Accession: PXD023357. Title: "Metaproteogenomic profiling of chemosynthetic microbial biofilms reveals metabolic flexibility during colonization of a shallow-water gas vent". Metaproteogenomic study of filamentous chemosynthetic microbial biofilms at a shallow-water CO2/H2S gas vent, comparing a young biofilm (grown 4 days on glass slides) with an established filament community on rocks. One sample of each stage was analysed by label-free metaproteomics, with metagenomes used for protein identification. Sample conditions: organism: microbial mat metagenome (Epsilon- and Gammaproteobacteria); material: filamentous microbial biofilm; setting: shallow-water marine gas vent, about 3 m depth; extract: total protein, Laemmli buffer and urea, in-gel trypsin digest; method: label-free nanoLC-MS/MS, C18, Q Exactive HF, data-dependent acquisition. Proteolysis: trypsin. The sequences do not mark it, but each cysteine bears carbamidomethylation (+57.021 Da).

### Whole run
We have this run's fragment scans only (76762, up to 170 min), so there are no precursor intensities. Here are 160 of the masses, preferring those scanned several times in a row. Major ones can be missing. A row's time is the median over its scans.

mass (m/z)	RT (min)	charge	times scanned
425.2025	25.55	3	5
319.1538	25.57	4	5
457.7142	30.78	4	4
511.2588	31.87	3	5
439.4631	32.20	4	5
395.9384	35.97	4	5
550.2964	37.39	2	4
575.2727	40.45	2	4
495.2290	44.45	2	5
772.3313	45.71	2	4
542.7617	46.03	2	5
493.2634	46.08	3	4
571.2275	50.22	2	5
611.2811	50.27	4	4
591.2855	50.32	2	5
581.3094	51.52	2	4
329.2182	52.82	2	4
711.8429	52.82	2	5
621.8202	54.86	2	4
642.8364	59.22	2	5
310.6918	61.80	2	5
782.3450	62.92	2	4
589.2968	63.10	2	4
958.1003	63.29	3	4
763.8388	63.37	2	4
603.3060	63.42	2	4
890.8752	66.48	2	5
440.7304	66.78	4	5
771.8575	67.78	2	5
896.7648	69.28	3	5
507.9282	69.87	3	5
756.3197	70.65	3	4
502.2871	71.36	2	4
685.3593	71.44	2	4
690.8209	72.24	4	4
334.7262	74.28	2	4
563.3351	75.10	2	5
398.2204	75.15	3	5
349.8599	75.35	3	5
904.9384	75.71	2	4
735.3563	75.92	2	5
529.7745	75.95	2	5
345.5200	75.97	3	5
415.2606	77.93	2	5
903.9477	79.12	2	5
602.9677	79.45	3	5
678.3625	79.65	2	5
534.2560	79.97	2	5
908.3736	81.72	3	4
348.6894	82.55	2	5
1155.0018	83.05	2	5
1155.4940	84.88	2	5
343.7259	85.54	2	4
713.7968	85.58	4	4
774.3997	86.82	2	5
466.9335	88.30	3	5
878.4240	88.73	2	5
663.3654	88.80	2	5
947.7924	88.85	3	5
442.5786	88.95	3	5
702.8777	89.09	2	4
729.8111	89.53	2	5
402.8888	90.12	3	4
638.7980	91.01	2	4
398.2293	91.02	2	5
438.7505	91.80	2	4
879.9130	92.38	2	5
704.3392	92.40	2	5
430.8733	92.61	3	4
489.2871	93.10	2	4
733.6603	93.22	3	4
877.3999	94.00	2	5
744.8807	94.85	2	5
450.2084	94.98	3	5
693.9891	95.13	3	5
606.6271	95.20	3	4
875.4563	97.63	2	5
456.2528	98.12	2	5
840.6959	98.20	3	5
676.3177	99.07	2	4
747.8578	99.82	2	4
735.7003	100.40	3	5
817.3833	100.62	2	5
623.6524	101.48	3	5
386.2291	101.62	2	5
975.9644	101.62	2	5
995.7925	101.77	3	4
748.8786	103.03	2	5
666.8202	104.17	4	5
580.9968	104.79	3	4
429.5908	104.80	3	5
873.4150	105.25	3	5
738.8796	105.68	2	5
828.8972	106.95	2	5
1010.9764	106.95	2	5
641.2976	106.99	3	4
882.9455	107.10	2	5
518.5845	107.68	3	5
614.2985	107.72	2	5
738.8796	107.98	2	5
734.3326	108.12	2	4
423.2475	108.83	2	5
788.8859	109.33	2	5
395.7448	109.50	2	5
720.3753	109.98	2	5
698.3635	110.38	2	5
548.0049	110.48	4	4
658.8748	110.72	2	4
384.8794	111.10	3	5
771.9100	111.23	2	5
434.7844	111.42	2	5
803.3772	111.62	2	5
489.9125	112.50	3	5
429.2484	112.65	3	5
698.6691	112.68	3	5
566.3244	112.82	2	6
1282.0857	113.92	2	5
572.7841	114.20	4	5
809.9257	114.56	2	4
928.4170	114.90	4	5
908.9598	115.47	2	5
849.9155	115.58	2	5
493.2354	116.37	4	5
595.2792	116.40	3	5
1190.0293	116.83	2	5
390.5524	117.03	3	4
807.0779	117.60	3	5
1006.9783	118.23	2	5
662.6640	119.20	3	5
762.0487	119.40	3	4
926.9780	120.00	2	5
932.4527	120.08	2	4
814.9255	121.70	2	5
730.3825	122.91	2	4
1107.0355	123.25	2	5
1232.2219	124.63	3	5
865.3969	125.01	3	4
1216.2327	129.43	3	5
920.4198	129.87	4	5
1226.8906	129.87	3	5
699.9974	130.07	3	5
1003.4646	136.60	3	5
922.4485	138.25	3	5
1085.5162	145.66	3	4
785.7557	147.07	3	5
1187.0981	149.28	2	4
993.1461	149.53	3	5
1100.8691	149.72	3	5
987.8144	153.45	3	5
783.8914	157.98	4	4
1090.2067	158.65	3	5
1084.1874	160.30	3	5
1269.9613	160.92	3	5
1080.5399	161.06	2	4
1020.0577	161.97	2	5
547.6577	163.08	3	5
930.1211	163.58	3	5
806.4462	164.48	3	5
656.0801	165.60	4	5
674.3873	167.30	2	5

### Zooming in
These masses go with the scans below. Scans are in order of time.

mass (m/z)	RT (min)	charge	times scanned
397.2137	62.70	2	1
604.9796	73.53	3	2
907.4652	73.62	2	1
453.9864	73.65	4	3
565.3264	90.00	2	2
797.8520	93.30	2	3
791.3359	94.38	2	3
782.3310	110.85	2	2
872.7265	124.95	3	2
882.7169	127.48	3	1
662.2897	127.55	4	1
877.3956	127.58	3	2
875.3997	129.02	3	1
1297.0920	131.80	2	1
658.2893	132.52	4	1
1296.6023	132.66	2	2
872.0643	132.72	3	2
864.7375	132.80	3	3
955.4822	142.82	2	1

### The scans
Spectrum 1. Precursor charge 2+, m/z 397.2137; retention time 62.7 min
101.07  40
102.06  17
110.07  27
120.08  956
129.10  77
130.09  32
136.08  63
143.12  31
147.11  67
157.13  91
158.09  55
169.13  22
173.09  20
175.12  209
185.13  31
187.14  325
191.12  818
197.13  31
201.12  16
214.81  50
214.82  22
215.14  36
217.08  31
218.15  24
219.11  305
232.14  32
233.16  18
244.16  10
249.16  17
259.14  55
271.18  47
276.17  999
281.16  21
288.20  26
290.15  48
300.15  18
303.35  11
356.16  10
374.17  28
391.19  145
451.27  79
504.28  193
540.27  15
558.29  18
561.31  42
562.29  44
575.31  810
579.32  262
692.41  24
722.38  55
Marked peaks: y1 175.12 | y2 276.17 | y3 391.19 | y4 504.28 | y5 575.31 | y6 722.38 | b2 219.11 | b3 290.15 | y1-NH3 158.09 | y2-NH3 259.14 | y3-NH3 374.17 | y5-NH3 558.29 | a2 191.12 | internal AI-CO 157.13 | internal AI 185.13 | internal DT 217.08 | internal AID 300.15 | imm. F 120.08
Ranking:
1. AFAIDTR (95%)

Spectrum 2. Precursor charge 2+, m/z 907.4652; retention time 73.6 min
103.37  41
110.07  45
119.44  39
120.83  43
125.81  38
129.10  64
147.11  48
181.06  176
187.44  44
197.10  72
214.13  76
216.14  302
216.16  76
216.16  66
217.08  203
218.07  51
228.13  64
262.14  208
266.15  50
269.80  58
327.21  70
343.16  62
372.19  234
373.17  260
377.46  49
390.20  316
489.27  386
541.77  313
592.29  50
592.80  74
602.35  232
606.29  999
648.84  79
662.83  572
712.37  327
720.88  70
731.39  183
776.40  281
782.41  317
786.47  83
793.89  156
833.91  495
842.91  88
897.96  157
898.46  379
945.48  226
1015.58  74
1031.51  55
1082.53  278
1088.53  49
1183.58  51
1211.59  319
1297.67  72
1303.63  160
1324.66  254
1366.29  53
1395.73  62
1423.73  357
Marked peaks: y1 147.11 | y2 262.14 | y3 390.20 | y4 489.27 | y5 602.35 | y6 731.39 | y8 1031.51 | b2 214.13 | b3 327.21 | b8 782.41 | b9 945.48 | b10 1082.53 | b10^2+ 541.77 | b11 1211.59 | b11^2+ 606.29 | b12 1324.66 | b12^2+ 662.83 | b13 1423.73 | b13^2+ 712.37 | b14^2+ 776.40 | b15^2+ 833.91 | y1-H2O 129.10 | y3-H2O 372.19 | y3-NH3 373.17 | b2-NH3 197.10 | a11 1183.58 | a13 1395.73 | prec-H2O^2+ 897.96 | prec-NH3^2+ 898.46 | internal VQ 228.13 | internal VQD 343.16 | imm. H 110.07
Ranking:
1. GRLPSAAEYHEIVQDK picked at isotope +1 (99%)

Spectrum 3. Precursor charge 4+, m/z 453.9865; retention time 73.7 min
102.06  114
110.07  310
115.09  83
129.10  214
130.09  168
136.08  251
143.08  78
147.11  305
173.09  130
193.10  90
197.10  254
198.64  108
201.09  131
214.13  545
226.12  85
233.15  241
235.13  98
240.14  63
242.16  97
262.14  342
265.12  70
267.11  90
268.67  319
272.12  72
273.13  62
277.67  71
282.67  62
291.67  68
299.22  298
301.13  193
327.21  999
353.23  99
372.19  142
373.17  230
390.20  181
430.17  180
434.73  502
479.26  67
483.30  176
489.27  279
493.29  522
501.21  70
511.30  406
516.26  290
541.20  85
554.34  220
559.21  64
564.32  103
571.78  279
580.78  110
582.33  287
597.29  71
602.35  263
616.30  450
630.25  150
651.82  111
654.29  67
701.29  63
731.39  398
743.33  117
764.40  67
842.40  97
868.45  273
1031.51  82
Marked peaks: y1 147.11 | y2 262.14 | y3 390.20 | y4 489.27 | y5 602.35 | y6 731.39 | y7 868.45 | y7^2+ 434.73 | y8 1031.51 | y8^2+ 516.26 | y9^2+ 580.78 | y10^2+ 616.30 | y11^2+ 651.82 | b2 214.13 | b3 327.21 | b5 511.30 | b6 582.33 | b6^2+ 291.67 | y1-H2O 129.10 | y1-NH3 130.09 | y3-H2O 372.19 | y3-NH3 373.17 | y9-H2O^2+ 571.78 | b2-NH3 197.10 | b5-H2O 493.29 | b6-H2O 564.32 | b6-H2O^2+ 282.67 | b8-H2O 764.40 | b11-H2O^2+ 597.29 | a3 299.22 | a5 483.30 | a6 554.34 | internal AA-CO 115.09 | internal AA 143.08 | internal AE-CO 173.09 | internal AE 201.09 | internal HE 267.11 | internal AAE 272.12 | internal YH-CO 273.13 | internal YH 301.13 | internal EYH 430.17 | internal HEIV 479.26 | internal AEYH 501.21 | internal EYHE 559.21 | imm. E 102.06 | imm. H 110.07 | imm. Y 136.08
Ranking:
1. GRLPSAAEYHEIVQDK (99%)

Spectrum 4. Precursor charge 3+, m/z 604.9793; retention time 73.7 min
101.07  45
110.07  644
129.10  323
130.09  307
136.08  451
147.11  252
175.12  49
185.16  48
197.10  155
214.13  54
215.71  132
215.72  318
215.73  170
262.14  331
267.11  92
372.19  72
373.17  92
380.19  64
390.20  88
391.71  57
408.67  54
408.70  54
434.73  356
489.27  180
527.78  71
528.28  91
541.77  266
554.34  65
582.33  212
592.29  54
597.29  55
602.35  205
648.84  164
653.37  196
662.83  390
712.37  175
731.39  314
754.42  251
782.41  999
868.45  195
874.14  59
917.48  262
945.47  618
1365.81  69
The same neutral mass as scan 3, in a different charge state and at about the same time. The peaks in common include that scan's y1, y2, y3, y4, y5, y6, y7 and y7^2+.
Marked peaks: y1 147.11 | y2 262.14 | y3 390.20 | y4 489.27 | y5 602.35 | y6 731.39 | y7 868.45 | y7^2+ 434.73 | b2 214.13 | b6 582.33 | b7 653.37 | b8 782.41 | b8^2+ 391.71 | b9 945.47 | b10^2+ 541.77 | b12^2+ 662.83 | b13^2+ 712.37 | y1-H2O 129.10 | y1-NH3 130.09 | y3-H2O 372.19 | y3-NH3 373.17 | b2-NH3 197.10 | b11-H2O^2+ 597.29 | a6 554.34 | a8 754.42 | a9 917.48 | internal HE 267.11 | internal HEI 380.19 | imm. Q 101.07 | imm. H 110.07 | imm. Y 136.08
Ranking:
1. GRLPSAAEYHEIVQDK (99%)

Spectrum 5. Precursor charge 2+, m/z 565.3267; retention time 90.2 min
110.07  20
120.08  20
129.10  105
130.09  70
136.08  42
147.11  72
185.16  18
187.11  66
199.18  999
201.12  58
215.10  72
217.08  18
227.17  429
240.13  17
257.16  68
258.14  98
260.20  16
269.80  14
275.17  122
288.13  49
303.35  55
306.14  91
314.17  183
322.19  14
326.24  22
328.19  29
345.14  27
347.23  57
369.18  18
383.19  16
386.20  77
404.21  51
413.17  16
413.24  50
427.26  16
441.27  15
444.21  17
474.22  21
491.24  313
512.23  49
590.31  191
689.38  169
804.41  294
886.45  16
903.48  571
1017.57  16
Marked peaks: y1 147.11 | y2 275.17 | y3 404.21 | y4 491.24 | y5 590.31 | y6 689.38 | y7 804.41 | y8 903.48 | b2 227.17 | b3 326.24 | b4 441.27 | y1-H2O 129.10 | y1-NH3 130.09 | y2-H2O 257.16 | y2-NH3 258.14 | y3-H2O 386.20 | y4-NH3 474.22 | y8-NH3 886.45 | a2 199.18 | internal VS 187.11 | internal VD 215.10 | internal SE 217.08 | internal VDV 314.17 | internal LVD 328.19 | internal SEQ 345.14 | internal VDVV 413.24 | internal LVDV 427.26 | internal VSEQ 444.21
Ranking:
1. LLVDVVSEQK (99%)

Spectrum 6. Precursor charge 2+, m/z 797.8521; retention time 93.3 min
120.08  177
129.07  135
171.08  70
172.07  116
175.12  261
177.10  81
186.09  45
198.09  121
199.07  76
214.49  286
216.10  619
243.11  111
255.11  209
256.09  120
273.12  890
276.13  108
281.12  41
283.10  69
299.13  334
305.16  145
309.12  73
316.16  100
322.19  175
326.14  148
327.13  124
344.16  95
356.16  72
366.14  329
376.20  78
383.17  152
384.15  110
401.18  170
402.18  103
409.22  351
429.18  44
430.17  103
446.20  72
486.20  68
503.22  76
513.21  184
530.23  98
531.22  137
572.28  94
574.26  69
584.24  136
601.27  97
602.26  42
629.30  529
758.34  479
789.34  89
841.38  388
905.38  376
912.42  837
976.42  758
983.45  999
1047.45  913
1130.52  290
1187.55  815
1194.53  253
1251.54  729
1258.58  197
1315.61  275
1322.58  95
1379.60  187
Marked peaks: no ion series assigned
Ranking: unassigned

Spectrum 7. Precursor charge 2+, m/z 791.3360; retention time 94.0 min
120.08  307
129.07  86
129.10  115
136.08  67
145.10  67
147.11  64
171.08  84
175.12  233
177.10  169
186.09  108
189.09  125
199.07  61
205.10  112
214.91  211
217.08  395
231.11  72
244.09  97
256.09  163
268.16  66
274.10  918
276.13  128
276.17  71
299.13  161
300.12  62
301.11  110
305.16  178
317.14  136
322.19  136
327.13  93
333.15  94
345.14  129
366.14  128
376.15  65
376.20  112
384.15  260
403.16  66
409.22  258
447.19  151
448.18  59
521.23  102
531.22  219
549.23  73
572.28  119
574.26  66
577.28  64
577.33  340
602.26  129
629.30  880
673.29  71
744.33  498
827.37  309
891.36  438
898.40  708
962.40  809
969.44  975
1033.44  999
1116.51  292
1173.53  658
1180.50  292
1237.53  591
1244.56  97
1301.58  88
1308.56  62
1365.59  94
Marked peaks: y1 175.12 | y2 322.19 | y3 409.22 | y4 572.28 | y5 629.30 | y6 744.33 | y10 1180.50 | y11 1237.53 | y12 1308.56 | y13 1365.59 | b2 217.08 | b3 274.10 | b4 345.14 | y2-NH3 305.16 | b2-H2O 199.07 | b3-H2O 256.09 | b4-H2O 327.13 | b5-H2O 384.15 | a2 189.09 | a4 317.14 | internal GAG 186.09 | internal N(+0.98)GA 244.09 | internal N(+0.98)GAG 301.11 | imm. F 120.08 | imm. Y 136.08
Ranking:
1. TN(+0.98)GAGYAAMDGYSFR (98%)

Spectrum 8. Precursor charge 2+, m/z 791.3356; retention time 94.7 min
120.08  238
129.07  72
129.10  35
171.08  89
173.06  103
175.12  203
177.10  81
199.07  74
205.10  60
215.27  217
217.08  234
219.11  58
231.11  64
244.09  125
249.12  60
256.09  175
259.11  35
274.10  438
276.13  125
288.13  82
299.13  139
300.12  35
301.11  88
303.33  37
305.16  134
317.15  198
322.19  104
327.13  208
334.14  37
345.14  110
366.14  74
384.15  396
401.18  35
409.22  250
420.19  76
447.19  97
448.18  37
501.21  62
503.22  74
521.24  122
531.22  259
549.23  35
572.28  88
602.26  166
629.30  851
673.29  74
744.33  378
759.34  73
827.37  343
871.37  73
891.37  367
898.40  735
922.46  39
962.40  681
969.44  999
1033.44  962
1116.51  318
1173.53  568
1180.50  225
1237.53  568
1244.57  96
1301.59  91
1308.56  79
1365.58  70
The same precursor as scan 7. Shared peaks include that scan's y3, y4, y5, y6, y10, y11, y12 and y13.
Marked peaks: y1 175.12 | y2 322.19 | y3 409.22 | y4 572.28 | y5 629.30 | y6 744.33 | y10 1180.50 | y11 1237.53 | y12 1308.56 | y13 1365.58 | b2 217.08 | b3 274.10 | b4 345.14 | y2-NH3 305.16 | b2-H2O 199.07 | b3-H2O 256.09 | b4-H2O 327.13 | b5-H2O 384.15 | a4 317.15 | internal N(+0.98)GA 244.09 | internal N(+0.98)GAG 301.11 | imm. F 120.08
Ranking:
1. TN(+0.98)GAGYAAMDGYSFR (98%)

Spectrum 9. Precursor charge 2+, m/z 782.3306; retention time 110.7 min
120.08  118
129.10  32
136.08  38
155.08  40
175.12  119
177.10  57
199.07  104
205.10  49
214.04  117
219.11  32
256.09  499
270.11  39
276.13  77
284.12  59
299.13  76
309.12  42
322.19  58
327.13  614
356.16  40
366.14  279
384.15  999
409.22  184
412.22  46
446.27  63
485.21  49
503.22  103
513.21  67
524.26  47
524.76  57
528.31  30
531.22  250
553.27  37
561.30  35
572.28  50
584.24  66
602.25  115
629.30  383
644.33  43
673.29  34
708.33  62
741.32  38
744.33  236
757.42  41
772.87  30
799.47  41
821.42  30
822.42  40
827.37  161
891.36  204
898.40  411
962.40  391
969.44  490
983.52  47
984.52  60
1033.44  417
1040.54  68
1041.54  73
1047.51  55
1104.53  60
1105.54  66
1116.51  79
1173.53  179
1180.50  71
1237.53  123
Against scan 8, the neutral mass is about 18.01 Da lighter. Shared peaks include scan 8's y1, y2, y3, y4, y5, y6, y10 and y11. Moved by the same mass: scan 8's b2 to 199.07, b3 to 256.09, b4 to 327.13.
Marked peaks: y1 175.12 | y2 322.19 | y3 409.22 | y4 572.28 | y5 629.30 | y6 744.33 | y10 1180.50 | y11 1237.53 | b2 199.07 | b3 256.09 | b4 327.13 | b5 384.15 | b4-H2O 309.12 | b5-H2O 366.14 | a4 299.13 | a5 356.16 | imm. F 120.08 | imm. Y 136.08
Ranking:
1. TN(-17.03)GAGYAAMDGYSFR (75%)

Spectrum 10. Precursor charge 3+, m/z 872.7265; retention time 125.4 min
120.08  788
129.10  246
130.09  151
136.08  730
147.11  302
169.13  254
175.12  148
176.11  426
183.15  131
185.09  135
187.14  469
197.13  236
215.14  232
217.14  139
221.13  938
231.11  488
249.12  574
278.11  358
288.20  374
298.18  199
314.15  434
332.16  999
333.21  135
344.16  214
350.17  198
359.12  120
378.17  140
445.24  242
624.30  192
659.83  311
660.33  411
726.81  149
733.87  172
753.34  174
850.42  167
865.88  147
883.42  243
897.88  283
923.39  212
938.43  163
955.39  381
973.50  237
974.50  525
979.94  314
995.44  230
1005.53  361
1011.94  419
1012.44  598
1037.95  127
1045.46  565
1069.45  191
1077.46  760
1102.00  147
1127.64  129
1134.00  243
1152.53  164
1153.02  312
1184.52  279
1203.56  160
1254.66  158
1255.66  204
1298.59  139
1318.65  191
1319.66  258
Marked peaks: y1 147.11 | y14^2+ 726.81 | y17^2+ 897.88 | y18^2+ 955.39 | y19^2+ 1011.94 | y20^2+ 1077.46 | y21^2+ 1134.00 | y22^2+ 1184.52 | b2 249.12 | b3 350.17 | y1-H2O 129.10 | y1-NH3 130.09 | b2-H2O 231.11 | b3-H2O 332.16 | b4-H2O 445.24 | a2 221.13 | internal TI-CO 187.14 | internal TI-H2O 197.13 | internal TI 215.14 | internal DNE 359.12 | imm. F 120.08 | imm. Y 136.08 | y19^2+ isotope 1012.44
Ranking:
1. FTTIMLDNEVYGNTGGQESGMSIK with an aluminium ion in place of three protons (+23.958 Da) (unlocalised) (40%)

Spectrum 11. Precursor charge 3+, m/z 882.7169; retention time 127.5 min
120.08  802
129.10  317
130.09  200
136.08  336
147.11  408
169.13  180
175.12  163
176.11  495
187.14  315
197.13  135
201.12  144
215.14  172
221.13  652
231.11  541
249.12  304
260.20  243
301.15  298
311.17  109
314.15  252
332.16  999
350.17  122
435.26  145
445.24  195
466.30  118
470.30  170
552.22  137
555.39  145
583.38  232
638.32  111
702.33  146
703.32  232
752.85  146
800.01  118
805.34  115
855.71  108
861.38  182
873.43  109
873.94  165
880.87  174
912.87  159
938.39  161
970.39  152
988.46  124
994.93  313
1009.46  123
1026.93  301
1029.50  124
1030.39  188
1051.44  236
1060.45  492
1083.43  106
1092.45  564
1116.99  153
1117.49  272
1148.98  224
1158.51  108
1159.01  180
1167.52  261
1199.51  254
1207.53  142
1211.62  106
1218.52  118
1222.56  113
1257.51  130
Marked peaks: y1 147.11 | y2 260.20 | y6 638.32 | y10 1009.46 | y17^2+ 912.87 | y18^2+ 970.39 | y19^2+ 1026.93 | y20^2+ 1092.45 | y21^2+ 1148.98 | y22^2+ 1199.51 | y22^3+ 800.01 | b2 249.12 | b3 350.17 | y1-H2O 129.10 | y1-NH3 130.09 | y12-NH3 1207.53 | y17-CH4SO^2+ 880.87 | y18-CH4SO^2+ 938.39 | y19-CH4SO^2+ 994.93 | y20-CH4SO^2+ 1060.45 | y20-H2O^2+ 1083.43 | y21-CH4SO^2+ 1116.99 | y22-CH4SO^2+ 1167.52 | b2-H2O 231.11 | b3-H2O 332.16 | b4-H2O 445.24 | a2 221.13 | prec-CH4SO^3+ 861.38 | internal TI-CO 187.14 | internal TI-H2O 197.13 | internal SI 201.12 | internal TI 215.14 | imm. F 120.08 | imm. Y 136.08 | y21-CH4SO^2+ isotope 1117.49
Ranking:
1. FTTIMLDNEVYGNTGGQESGM(+15.99)SIK + a calcium ion in place of two protons (+37.947 Da) (site open) (40%)

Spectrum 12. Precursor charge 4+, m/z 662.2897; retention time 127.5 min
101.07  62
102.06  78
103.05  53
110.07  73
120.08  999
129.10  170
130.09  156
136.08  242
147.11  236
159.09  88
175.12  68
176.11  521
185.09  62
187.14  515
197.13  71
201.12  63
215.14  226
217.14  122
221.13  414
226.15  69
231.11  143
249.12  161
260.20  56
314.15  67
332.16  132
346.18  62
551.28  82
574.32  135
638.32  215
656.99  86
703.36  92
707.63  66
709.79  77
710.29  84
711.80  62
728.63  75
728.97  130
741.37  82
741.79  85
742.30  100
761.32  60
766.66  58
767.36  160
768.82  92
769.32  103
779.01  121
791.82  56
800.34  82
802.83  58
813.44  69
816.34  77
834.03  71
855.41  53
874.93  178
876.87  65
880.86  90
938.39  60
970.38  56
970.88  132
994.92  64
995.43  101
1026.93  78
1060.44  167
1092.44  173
Marked peaks: y1 147.11 | y2 260.20 | y5 551.28 | y6 638.32 | y7 767.36 | y18^2+ 970.38 | y19^2+ 1026.93 | y20^2+ 1092.44 | b2 249.12 | y1-H2O 129.10 | y1-NH3 130.09 | y6-CH4SO 574.32 | y7-CH4SO 703.36 | y18-CH4SO^2+ 938.39 | y19-CH4SO^2+ 994.92 | y20-CH4SO^2+ 1060.44 | b2-H2O 231.11 | b3-H2O 332.16 | a2 221.13 | internal TIM 346.18 | imm. Q 101.07 | imm. E 102.06 | imm. F 120.08 | imm. Y 136.08 | y19-CH4SO^2+ isotope 995.43
Ranking:
1. FTTIMLDNEVYGNTGGQESGM(+15.99)SIK plus a calcium ion in place of two protons (+37.947 Da), site not determined (40%)

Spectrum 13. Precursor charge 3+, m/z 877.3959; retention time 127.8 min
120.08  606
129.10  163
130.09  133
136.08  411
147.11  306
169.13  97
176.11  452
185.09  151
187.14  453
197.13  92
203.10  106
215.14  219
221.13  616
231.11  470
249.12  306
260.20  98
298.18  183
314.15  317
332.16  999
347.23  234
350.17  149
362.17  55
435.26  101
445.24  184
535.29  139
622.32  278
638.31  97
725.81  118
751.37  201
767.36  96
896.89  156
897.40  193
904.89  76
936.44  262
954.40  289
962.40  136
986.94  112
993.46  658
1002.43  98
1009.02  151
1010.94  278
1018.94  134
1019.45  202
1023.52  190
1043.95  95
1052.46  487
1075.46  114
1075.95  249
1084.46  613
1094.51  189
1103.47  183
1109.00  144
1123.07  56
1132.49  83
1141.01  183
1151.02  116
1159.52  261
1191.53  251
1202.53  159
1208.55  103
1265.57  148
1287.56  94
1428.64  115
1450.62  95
Marked peaks: y1 147.11 | y2 260.20 | y3 347.23 | y5 535.29 | y6 622.32 | y7 751.37 | y9 936.44 | y10 993.46 | y11 1094.51 | y12 1208.55 | y13 1265.57 | y14 1428.64 | y17^2+ 896.89 | y18^2+ 954.40 | y19^2+ 1010.94 | y20^2+ 1084.46 | y21^2+ 1141.01 | y22^2+ 1191.53 | b2 249.12 | b3 350.17 | b9 1103.47 | b10 1202.53 | y1-H2O 129.10 | y1-NH3 130.09 | y19-NH3^2+ 1002.43 | y20-CH4SO^2+ 1052.46 | y20-H2O^2+ 1075.46 | y20-NH3^2+ 1075.95 | y21-CH4SO^2+ 1109.00 | y21-NH3^2+ 1132.49 | b2-H2O 231.11 | b3-H2O 332.16 | b4-H2O 445.24 | a2 221.13 | internal TT-H2O 185.09 | internal TI-CO 187.14 | internal TI-H2O 197.13 | internal TT 203.10 | internal TI 215.14 | internal TIM(+15.99) 362.17 | imm. F 120.08 | imm. Y 136.08
Ranking:
1. FTTIM(+15.99)LDNEVYGNTGGQESGMSIK with a sodium ion in place of a proton (+21.982 Da); the site is not settled (90%)

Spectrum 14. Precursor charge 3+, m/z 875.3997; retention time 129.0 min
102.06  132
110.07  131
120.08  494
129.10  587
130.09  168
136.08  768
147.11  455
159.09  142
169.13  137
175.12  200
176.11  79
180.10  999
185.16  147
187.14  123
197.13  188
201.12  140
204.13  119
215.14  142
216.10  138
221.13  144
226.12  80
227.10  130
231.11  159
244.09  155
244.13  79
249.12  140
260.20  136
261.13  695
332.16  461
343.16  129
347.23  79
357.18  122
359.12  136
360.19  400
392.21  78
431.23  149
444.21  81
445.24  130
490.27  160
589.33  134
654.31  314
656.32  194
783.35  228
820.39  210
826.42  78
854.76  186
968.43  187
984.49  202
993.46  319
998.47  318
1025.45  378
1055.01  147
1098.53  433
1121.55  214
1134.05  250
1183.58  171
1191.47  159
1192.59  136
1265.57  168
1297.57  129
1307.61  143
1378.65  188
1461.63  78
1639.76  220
Marked peaks: y1 147.11 | y2 260.20 | y3 347.23 | y6 654.31 | y7 783.35 | y9 968.43 | y10 1025.45 | y13 1297.57 | b2 249.12 | y1-H2O 129.10 | y1-NH3 130.09 | b2-H2O 231.11 | b3-H2O 332.16 | b4-H2O 445.24 | a2 221.13 | internal TGG 216.10 | internal LDN 343.16 | internal DNE 359.12 | imm. E 102.06 | imm. F 120.08 | imm. Y 136.08
Ranking:
1. FTTIMLDNEVYGNTGGQESGM(+31.99)SIK (40%)

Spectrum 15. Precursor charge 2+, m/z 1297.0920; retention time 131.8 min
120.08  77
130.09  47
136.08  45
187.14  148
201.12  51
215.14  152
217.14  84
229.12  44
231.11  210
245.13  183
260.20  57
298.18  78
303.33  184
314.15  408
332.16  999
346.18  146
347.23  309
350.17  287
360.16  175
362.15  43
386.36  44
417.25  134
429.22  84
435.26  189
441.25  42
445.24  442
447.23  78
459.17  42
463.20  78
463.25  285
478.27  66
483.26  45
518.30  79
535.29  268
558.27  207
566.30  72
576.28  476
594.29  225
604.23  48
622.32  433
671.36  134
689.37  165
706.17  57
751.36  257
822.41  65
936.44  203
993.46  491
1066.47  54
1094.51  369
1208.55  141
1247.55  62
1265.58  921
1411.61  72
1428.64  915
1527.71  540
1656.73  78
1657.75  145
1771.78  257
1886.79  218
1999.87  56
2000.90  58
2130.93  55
Compared with scan 13, this peptide measures about 37.00 Da lighter. Recurring here: that scan's y6, y7, y9, y10, y11, y12, y13 and y14. Shifted by that mass: that scan's b9 to 1066.47.
Marked peaks: y2 260.20 | y3 347.23 | y4 478.27 | y5 535.29 | y6 622.32 | y7 751.36 | y9 936.44 | y10 993.46 | y11 1094.51 | y12 1208.55 | y13 1265.58 | y14 1428.64 | y15 1527.71 | y17 1771.78 | y18 1886.79 | y19 1999.87 | y20 2130.93 | b3 350.17 | b4 463.25 | b5 594.29 | b7 822.41 | b9 1066.47 | b15 1657.75 | y1-NH3 130.09 | y13-H2O 1247.55 | y14-NH3 1411.61 | b2-H2O 231.11 | b3-H2O 332.16 | b4-H2O 445.24 | b5-H2O 576.28 | b6-H2O 689.37 | a4 435.26 | a5 566.30 | internal TI-CO 187.14 | internal SI 201.12 | internal TI 215.14 | internal IM-CO 217.14 | internal LD 229.12 | internal IM 245.13 | internal TIM 346.18 | internal MLD 360.16 | internal TTIM 447.23 | internal DN(+0.98)EV 459.17 | imm. F 120.08 | imm. Y 136.08
Ranking:
1. FTTIMLDN(+0.98)EVYGNTGGQESGMSIK (95%)

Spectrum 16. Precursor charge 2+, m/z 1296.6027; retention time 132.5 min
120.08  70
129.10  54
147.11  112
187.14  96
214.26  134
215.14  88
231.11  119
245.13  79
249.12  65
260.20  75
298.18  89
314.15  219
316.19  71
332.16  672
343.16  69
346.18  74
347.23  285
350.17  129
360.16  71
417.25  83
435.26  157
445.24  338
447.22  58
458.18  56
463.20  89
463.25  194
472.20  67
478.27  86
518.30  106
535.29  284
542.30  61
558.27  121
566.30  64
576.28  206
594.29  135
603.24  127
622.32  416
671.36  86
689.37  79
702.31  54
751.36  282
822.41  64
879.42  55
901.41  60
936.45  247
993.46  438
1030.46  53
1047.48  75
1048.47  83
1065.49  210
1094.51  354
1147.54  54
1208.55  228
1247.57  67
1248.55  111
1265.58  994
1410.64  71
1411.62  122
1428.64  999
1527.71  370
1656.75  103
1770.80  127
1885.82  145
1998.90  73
Relative to scan 15, the neutral mass is about 0.98 Da lighter. Shared peaks include scan 15's y6, y7, y10, y11, y12, y13, y14 and y15. Moved by the same mass: that scan's b9 to 1065.49, b15 to 1656.75, y17 to 1770.80, y18 to 1885.82, y19 to 1998.90.
Marked peaks: y1 147.11 | y2 260.20 | y3 347.23 | y4 478.27 | y5 535.29 | y6 622.32 | y7 751.36 | y8 879.42 | y10 993.46 | y11 1094.51 | y12 1208.55 | y13 1265.58 | y14 1428.64 | y15 1527.71 | y17 1770.80 | y18 1885.82 | y19 1998.90 | b2 249.12 | b3 350.17 | b4 463.25 | b5 594.29 | b7 822.41 | b8 936.45 | b9 1065.49 | b15 1656.75 | y1-H2O 129.10 | y13-H2O 1247.57 | y13-NH3 1248.55 | y14-H2O 1410.64 | y14-NH3 1411.62 | b2-H2O 231.11 | b3-H2O 332.16 | b4-H2O 445.24 | b5-H2O 576.28 | b6-H2O 689.37 | b9-H2O 1047.48 | b9-NH3 1048.47 | a4 435.26 | a5 566.30 | internal TI-CO 187.14 | internal TI 215.14 | internal IM 245.13 | internal TTI-H2O 298.18 | internal TTI 316.19 | internal LDN 343.16 | internal TIM 346.18 | internal MLD 360.16 | internal TTIM 447.22 | internal DNEV 458.18 | internal LDNE 472.20 | imm. F 120.08
Ranking:
1. FTTIMLDNEVYGNTGGQESGMSIK (99%)

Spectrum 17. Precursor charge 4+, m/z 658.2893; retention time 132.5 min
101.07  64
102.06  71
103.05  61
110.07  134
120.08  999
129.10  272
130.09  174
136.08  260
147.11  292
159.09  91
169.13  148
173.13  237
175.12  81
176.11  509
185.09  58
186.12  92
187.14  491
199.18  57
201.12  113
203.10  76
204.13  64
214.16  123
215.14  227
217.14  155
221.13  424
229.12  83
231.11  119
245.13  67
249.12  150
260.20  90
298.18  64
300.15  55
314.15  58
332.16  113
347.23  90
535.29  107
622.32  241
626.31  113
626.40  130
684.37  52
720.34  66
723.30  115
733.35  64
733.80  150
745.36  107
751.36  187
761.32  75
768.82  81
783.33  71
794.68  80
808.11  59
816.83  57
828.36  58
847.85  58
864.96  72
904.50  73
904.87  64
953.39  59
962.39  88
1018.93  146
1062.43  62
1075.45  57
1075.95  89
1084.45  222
Marked peaks: no ion series assigned
Ranking: no confident match

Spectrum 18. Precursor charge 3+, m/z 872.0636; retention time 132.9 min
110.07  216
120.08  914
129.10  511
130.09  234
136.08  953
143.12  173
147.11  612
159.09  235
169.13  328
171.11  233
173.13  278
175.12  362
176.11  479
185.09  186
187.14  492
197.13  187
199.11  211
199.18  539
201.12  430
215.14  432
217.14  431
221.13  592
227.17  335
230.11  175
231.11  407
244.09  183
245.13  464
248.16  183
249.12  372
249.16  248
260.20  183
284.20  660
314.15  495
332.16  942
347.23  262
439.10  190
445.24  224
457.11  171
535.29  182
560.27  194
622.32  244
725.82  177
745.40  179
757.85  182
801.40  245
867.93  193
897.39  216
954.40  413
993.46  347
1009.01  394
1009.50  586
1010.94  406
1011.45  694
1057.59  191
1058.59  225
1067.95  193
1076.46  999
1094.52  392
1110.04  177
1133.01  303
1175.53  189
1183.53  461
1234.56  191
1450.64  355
Marked peaks: no ion series assigned
Ranking: not identified

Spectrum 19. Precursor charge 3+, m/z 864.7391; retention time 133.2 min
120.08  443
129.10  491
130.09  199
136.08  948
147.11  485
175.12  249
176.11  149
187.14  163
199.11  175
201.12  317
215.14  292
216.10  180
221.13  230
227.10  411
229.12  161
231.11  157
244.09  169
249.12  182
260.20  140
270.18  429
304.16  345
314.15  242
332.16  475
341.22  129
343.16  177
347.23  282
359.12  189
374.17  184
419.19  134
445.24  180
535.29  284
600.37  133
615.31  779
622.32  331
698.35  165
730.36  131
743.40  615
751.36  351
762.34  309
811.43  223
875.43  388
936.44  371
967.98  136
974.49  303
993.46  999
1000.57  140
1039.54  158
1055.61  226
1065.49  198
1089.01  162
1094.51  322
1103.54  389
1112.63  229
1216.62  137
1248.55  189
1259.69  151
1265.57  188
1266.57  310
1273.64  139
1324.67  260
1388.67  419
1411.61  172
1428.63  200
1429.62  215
Same neutral mass as scan 16, in a different charge state. The peaks in common include that scan's y3, y5, y6, y7, y10, y11, y13 and y14.
Marked peaks: y1 147.11 | y2 260.20 | y3 347.23 | y5 535.29 | y6 622.32 | y7 751.36 | y10 993.46 | y11 1094.51 | y13 1265.57 | y14 1428.63 | b2 249.12 | b8 936.44 | b9 1065.49 | y1-H2O 129.10 | y1-NH3 130.09 | y13-NH3 1248.55 | y14-NH3 1411.61 | b2-H2O 231.11 | b3-H2O 332.16 | b4-H2O 445.24 | a2 221.13 | internal TI-CO 187.14 | internal SI 201.12 | internal TI 215.14 | internal NT 216.10 | internal LD 229.12 | internal NE 244.09 | internal LDN 343.16 | internal DNE 359.12 | imm. F 120.08 | imm. Y 136.08 | y14 isotope 1429.62
Ranking:
1. FTTIMLDNEVYGNTGGQESGMSIK (99%)

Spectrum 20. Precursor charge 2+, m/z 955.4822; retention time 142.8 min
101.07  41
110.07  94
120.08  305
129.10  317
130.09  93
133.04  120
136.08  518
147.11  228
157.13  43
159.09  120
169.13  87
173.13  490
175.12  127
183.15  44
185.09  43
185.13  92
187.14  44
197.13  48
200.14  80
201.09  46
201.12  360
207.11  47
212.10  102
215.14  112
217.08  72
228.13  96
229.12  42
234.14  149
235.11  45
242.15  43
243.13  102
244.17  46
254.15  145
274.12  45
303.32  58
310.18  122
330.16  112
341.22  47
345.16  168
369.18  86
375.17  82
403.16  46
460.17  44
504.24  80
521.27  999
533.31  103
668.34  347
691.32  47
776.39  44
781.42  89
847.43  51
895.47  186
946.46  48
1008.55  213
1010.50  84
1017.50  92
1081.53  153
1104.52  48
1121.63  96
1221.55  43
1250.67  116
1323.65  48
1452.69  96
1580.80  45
Marked peaks: y1 147.11 | y2 310.18 | y4 521.27 | y5 668.34 | y6 781.42 | y7 895.47 | y8 1008.55 | y9 1121.63 | y10 1250.67 | y13 1580.80 | b2 201.12 | b3 330.16 | y1-H2O 129.10 | y1-NH3 130.09 | y4-NH3 504.24 | a2 173.13 | internal LN-CO 200.14 | internal PN 212.10 | internal IE-CO 215.14 | internal ES 217.08 | internal LN 228.13 | internal IE 243.13 | internal ILN 341.22 | internal PNY 375.17 | internal ESNE 460.17 | imm. F 120.08 | imm. Y 136.08
Ranking:
1. SIESNEEILNLFPNYK (99%)

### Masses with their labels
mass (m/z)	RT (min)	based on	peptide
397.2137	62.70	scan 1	AFAIDTR
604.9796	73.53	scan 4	GRLPSAAEYHEIVQDK
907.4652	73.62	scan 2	GRLPSAAEYHEIVQDK picked at isotope +1
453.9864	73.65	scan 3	GRLPSAAEYHEIVQDK
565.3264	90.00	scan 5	LLVDVVSEQK
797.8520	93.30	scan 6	unlabelled
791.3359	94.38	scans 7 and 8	TN(+0.98)GAGYAAMDGYSFR
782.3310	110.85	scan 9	TN(-17.03)GAGYAAMDGYSFR (uncertain)
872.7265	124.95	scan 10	FTTIMLDNEVYGNTGGQESGMSIK and an aluminium ion in place of three protons (+23.958 Da), position not fixed by the fragments (only a guess)
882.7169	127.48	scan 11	FTTIMLDNEVYGNTGGQESGM(+15.99)SIK, carrying a calcium ion in place of two protons (+37.947 Da) at an undetermined site (only a guess)
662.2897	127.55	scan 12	FTTIMLDNEVYGNTGGQESGM(+15.99)SIK with a calcium ion in place of two protons (+37.947 Da); the site is not settled (only a guess)
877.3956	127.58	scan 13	FTTIM(+15.99)LDNEVYGNTGGQESGMSIK, carrying a sodium ion in place of a proton (+21.982 Da) at an undetermined site
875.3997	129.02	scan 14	FTTIMLDNEVYGNTGGQESGM(+31.99)SIK (only a guess)
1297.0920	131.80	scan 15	FTTIMLDN(+0.98)EVYGNTGGQESGMSIK
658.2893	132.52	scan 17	unlabelled
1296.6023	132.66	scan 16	FTTIMLDNEVYGNTGGQESGMSIK
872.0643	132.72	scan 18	unlabelled
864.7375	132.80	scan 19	FTTIMLDNEVYGNTGGQESGMSIK
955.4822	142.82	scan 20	SIESNEEILNLFPNYK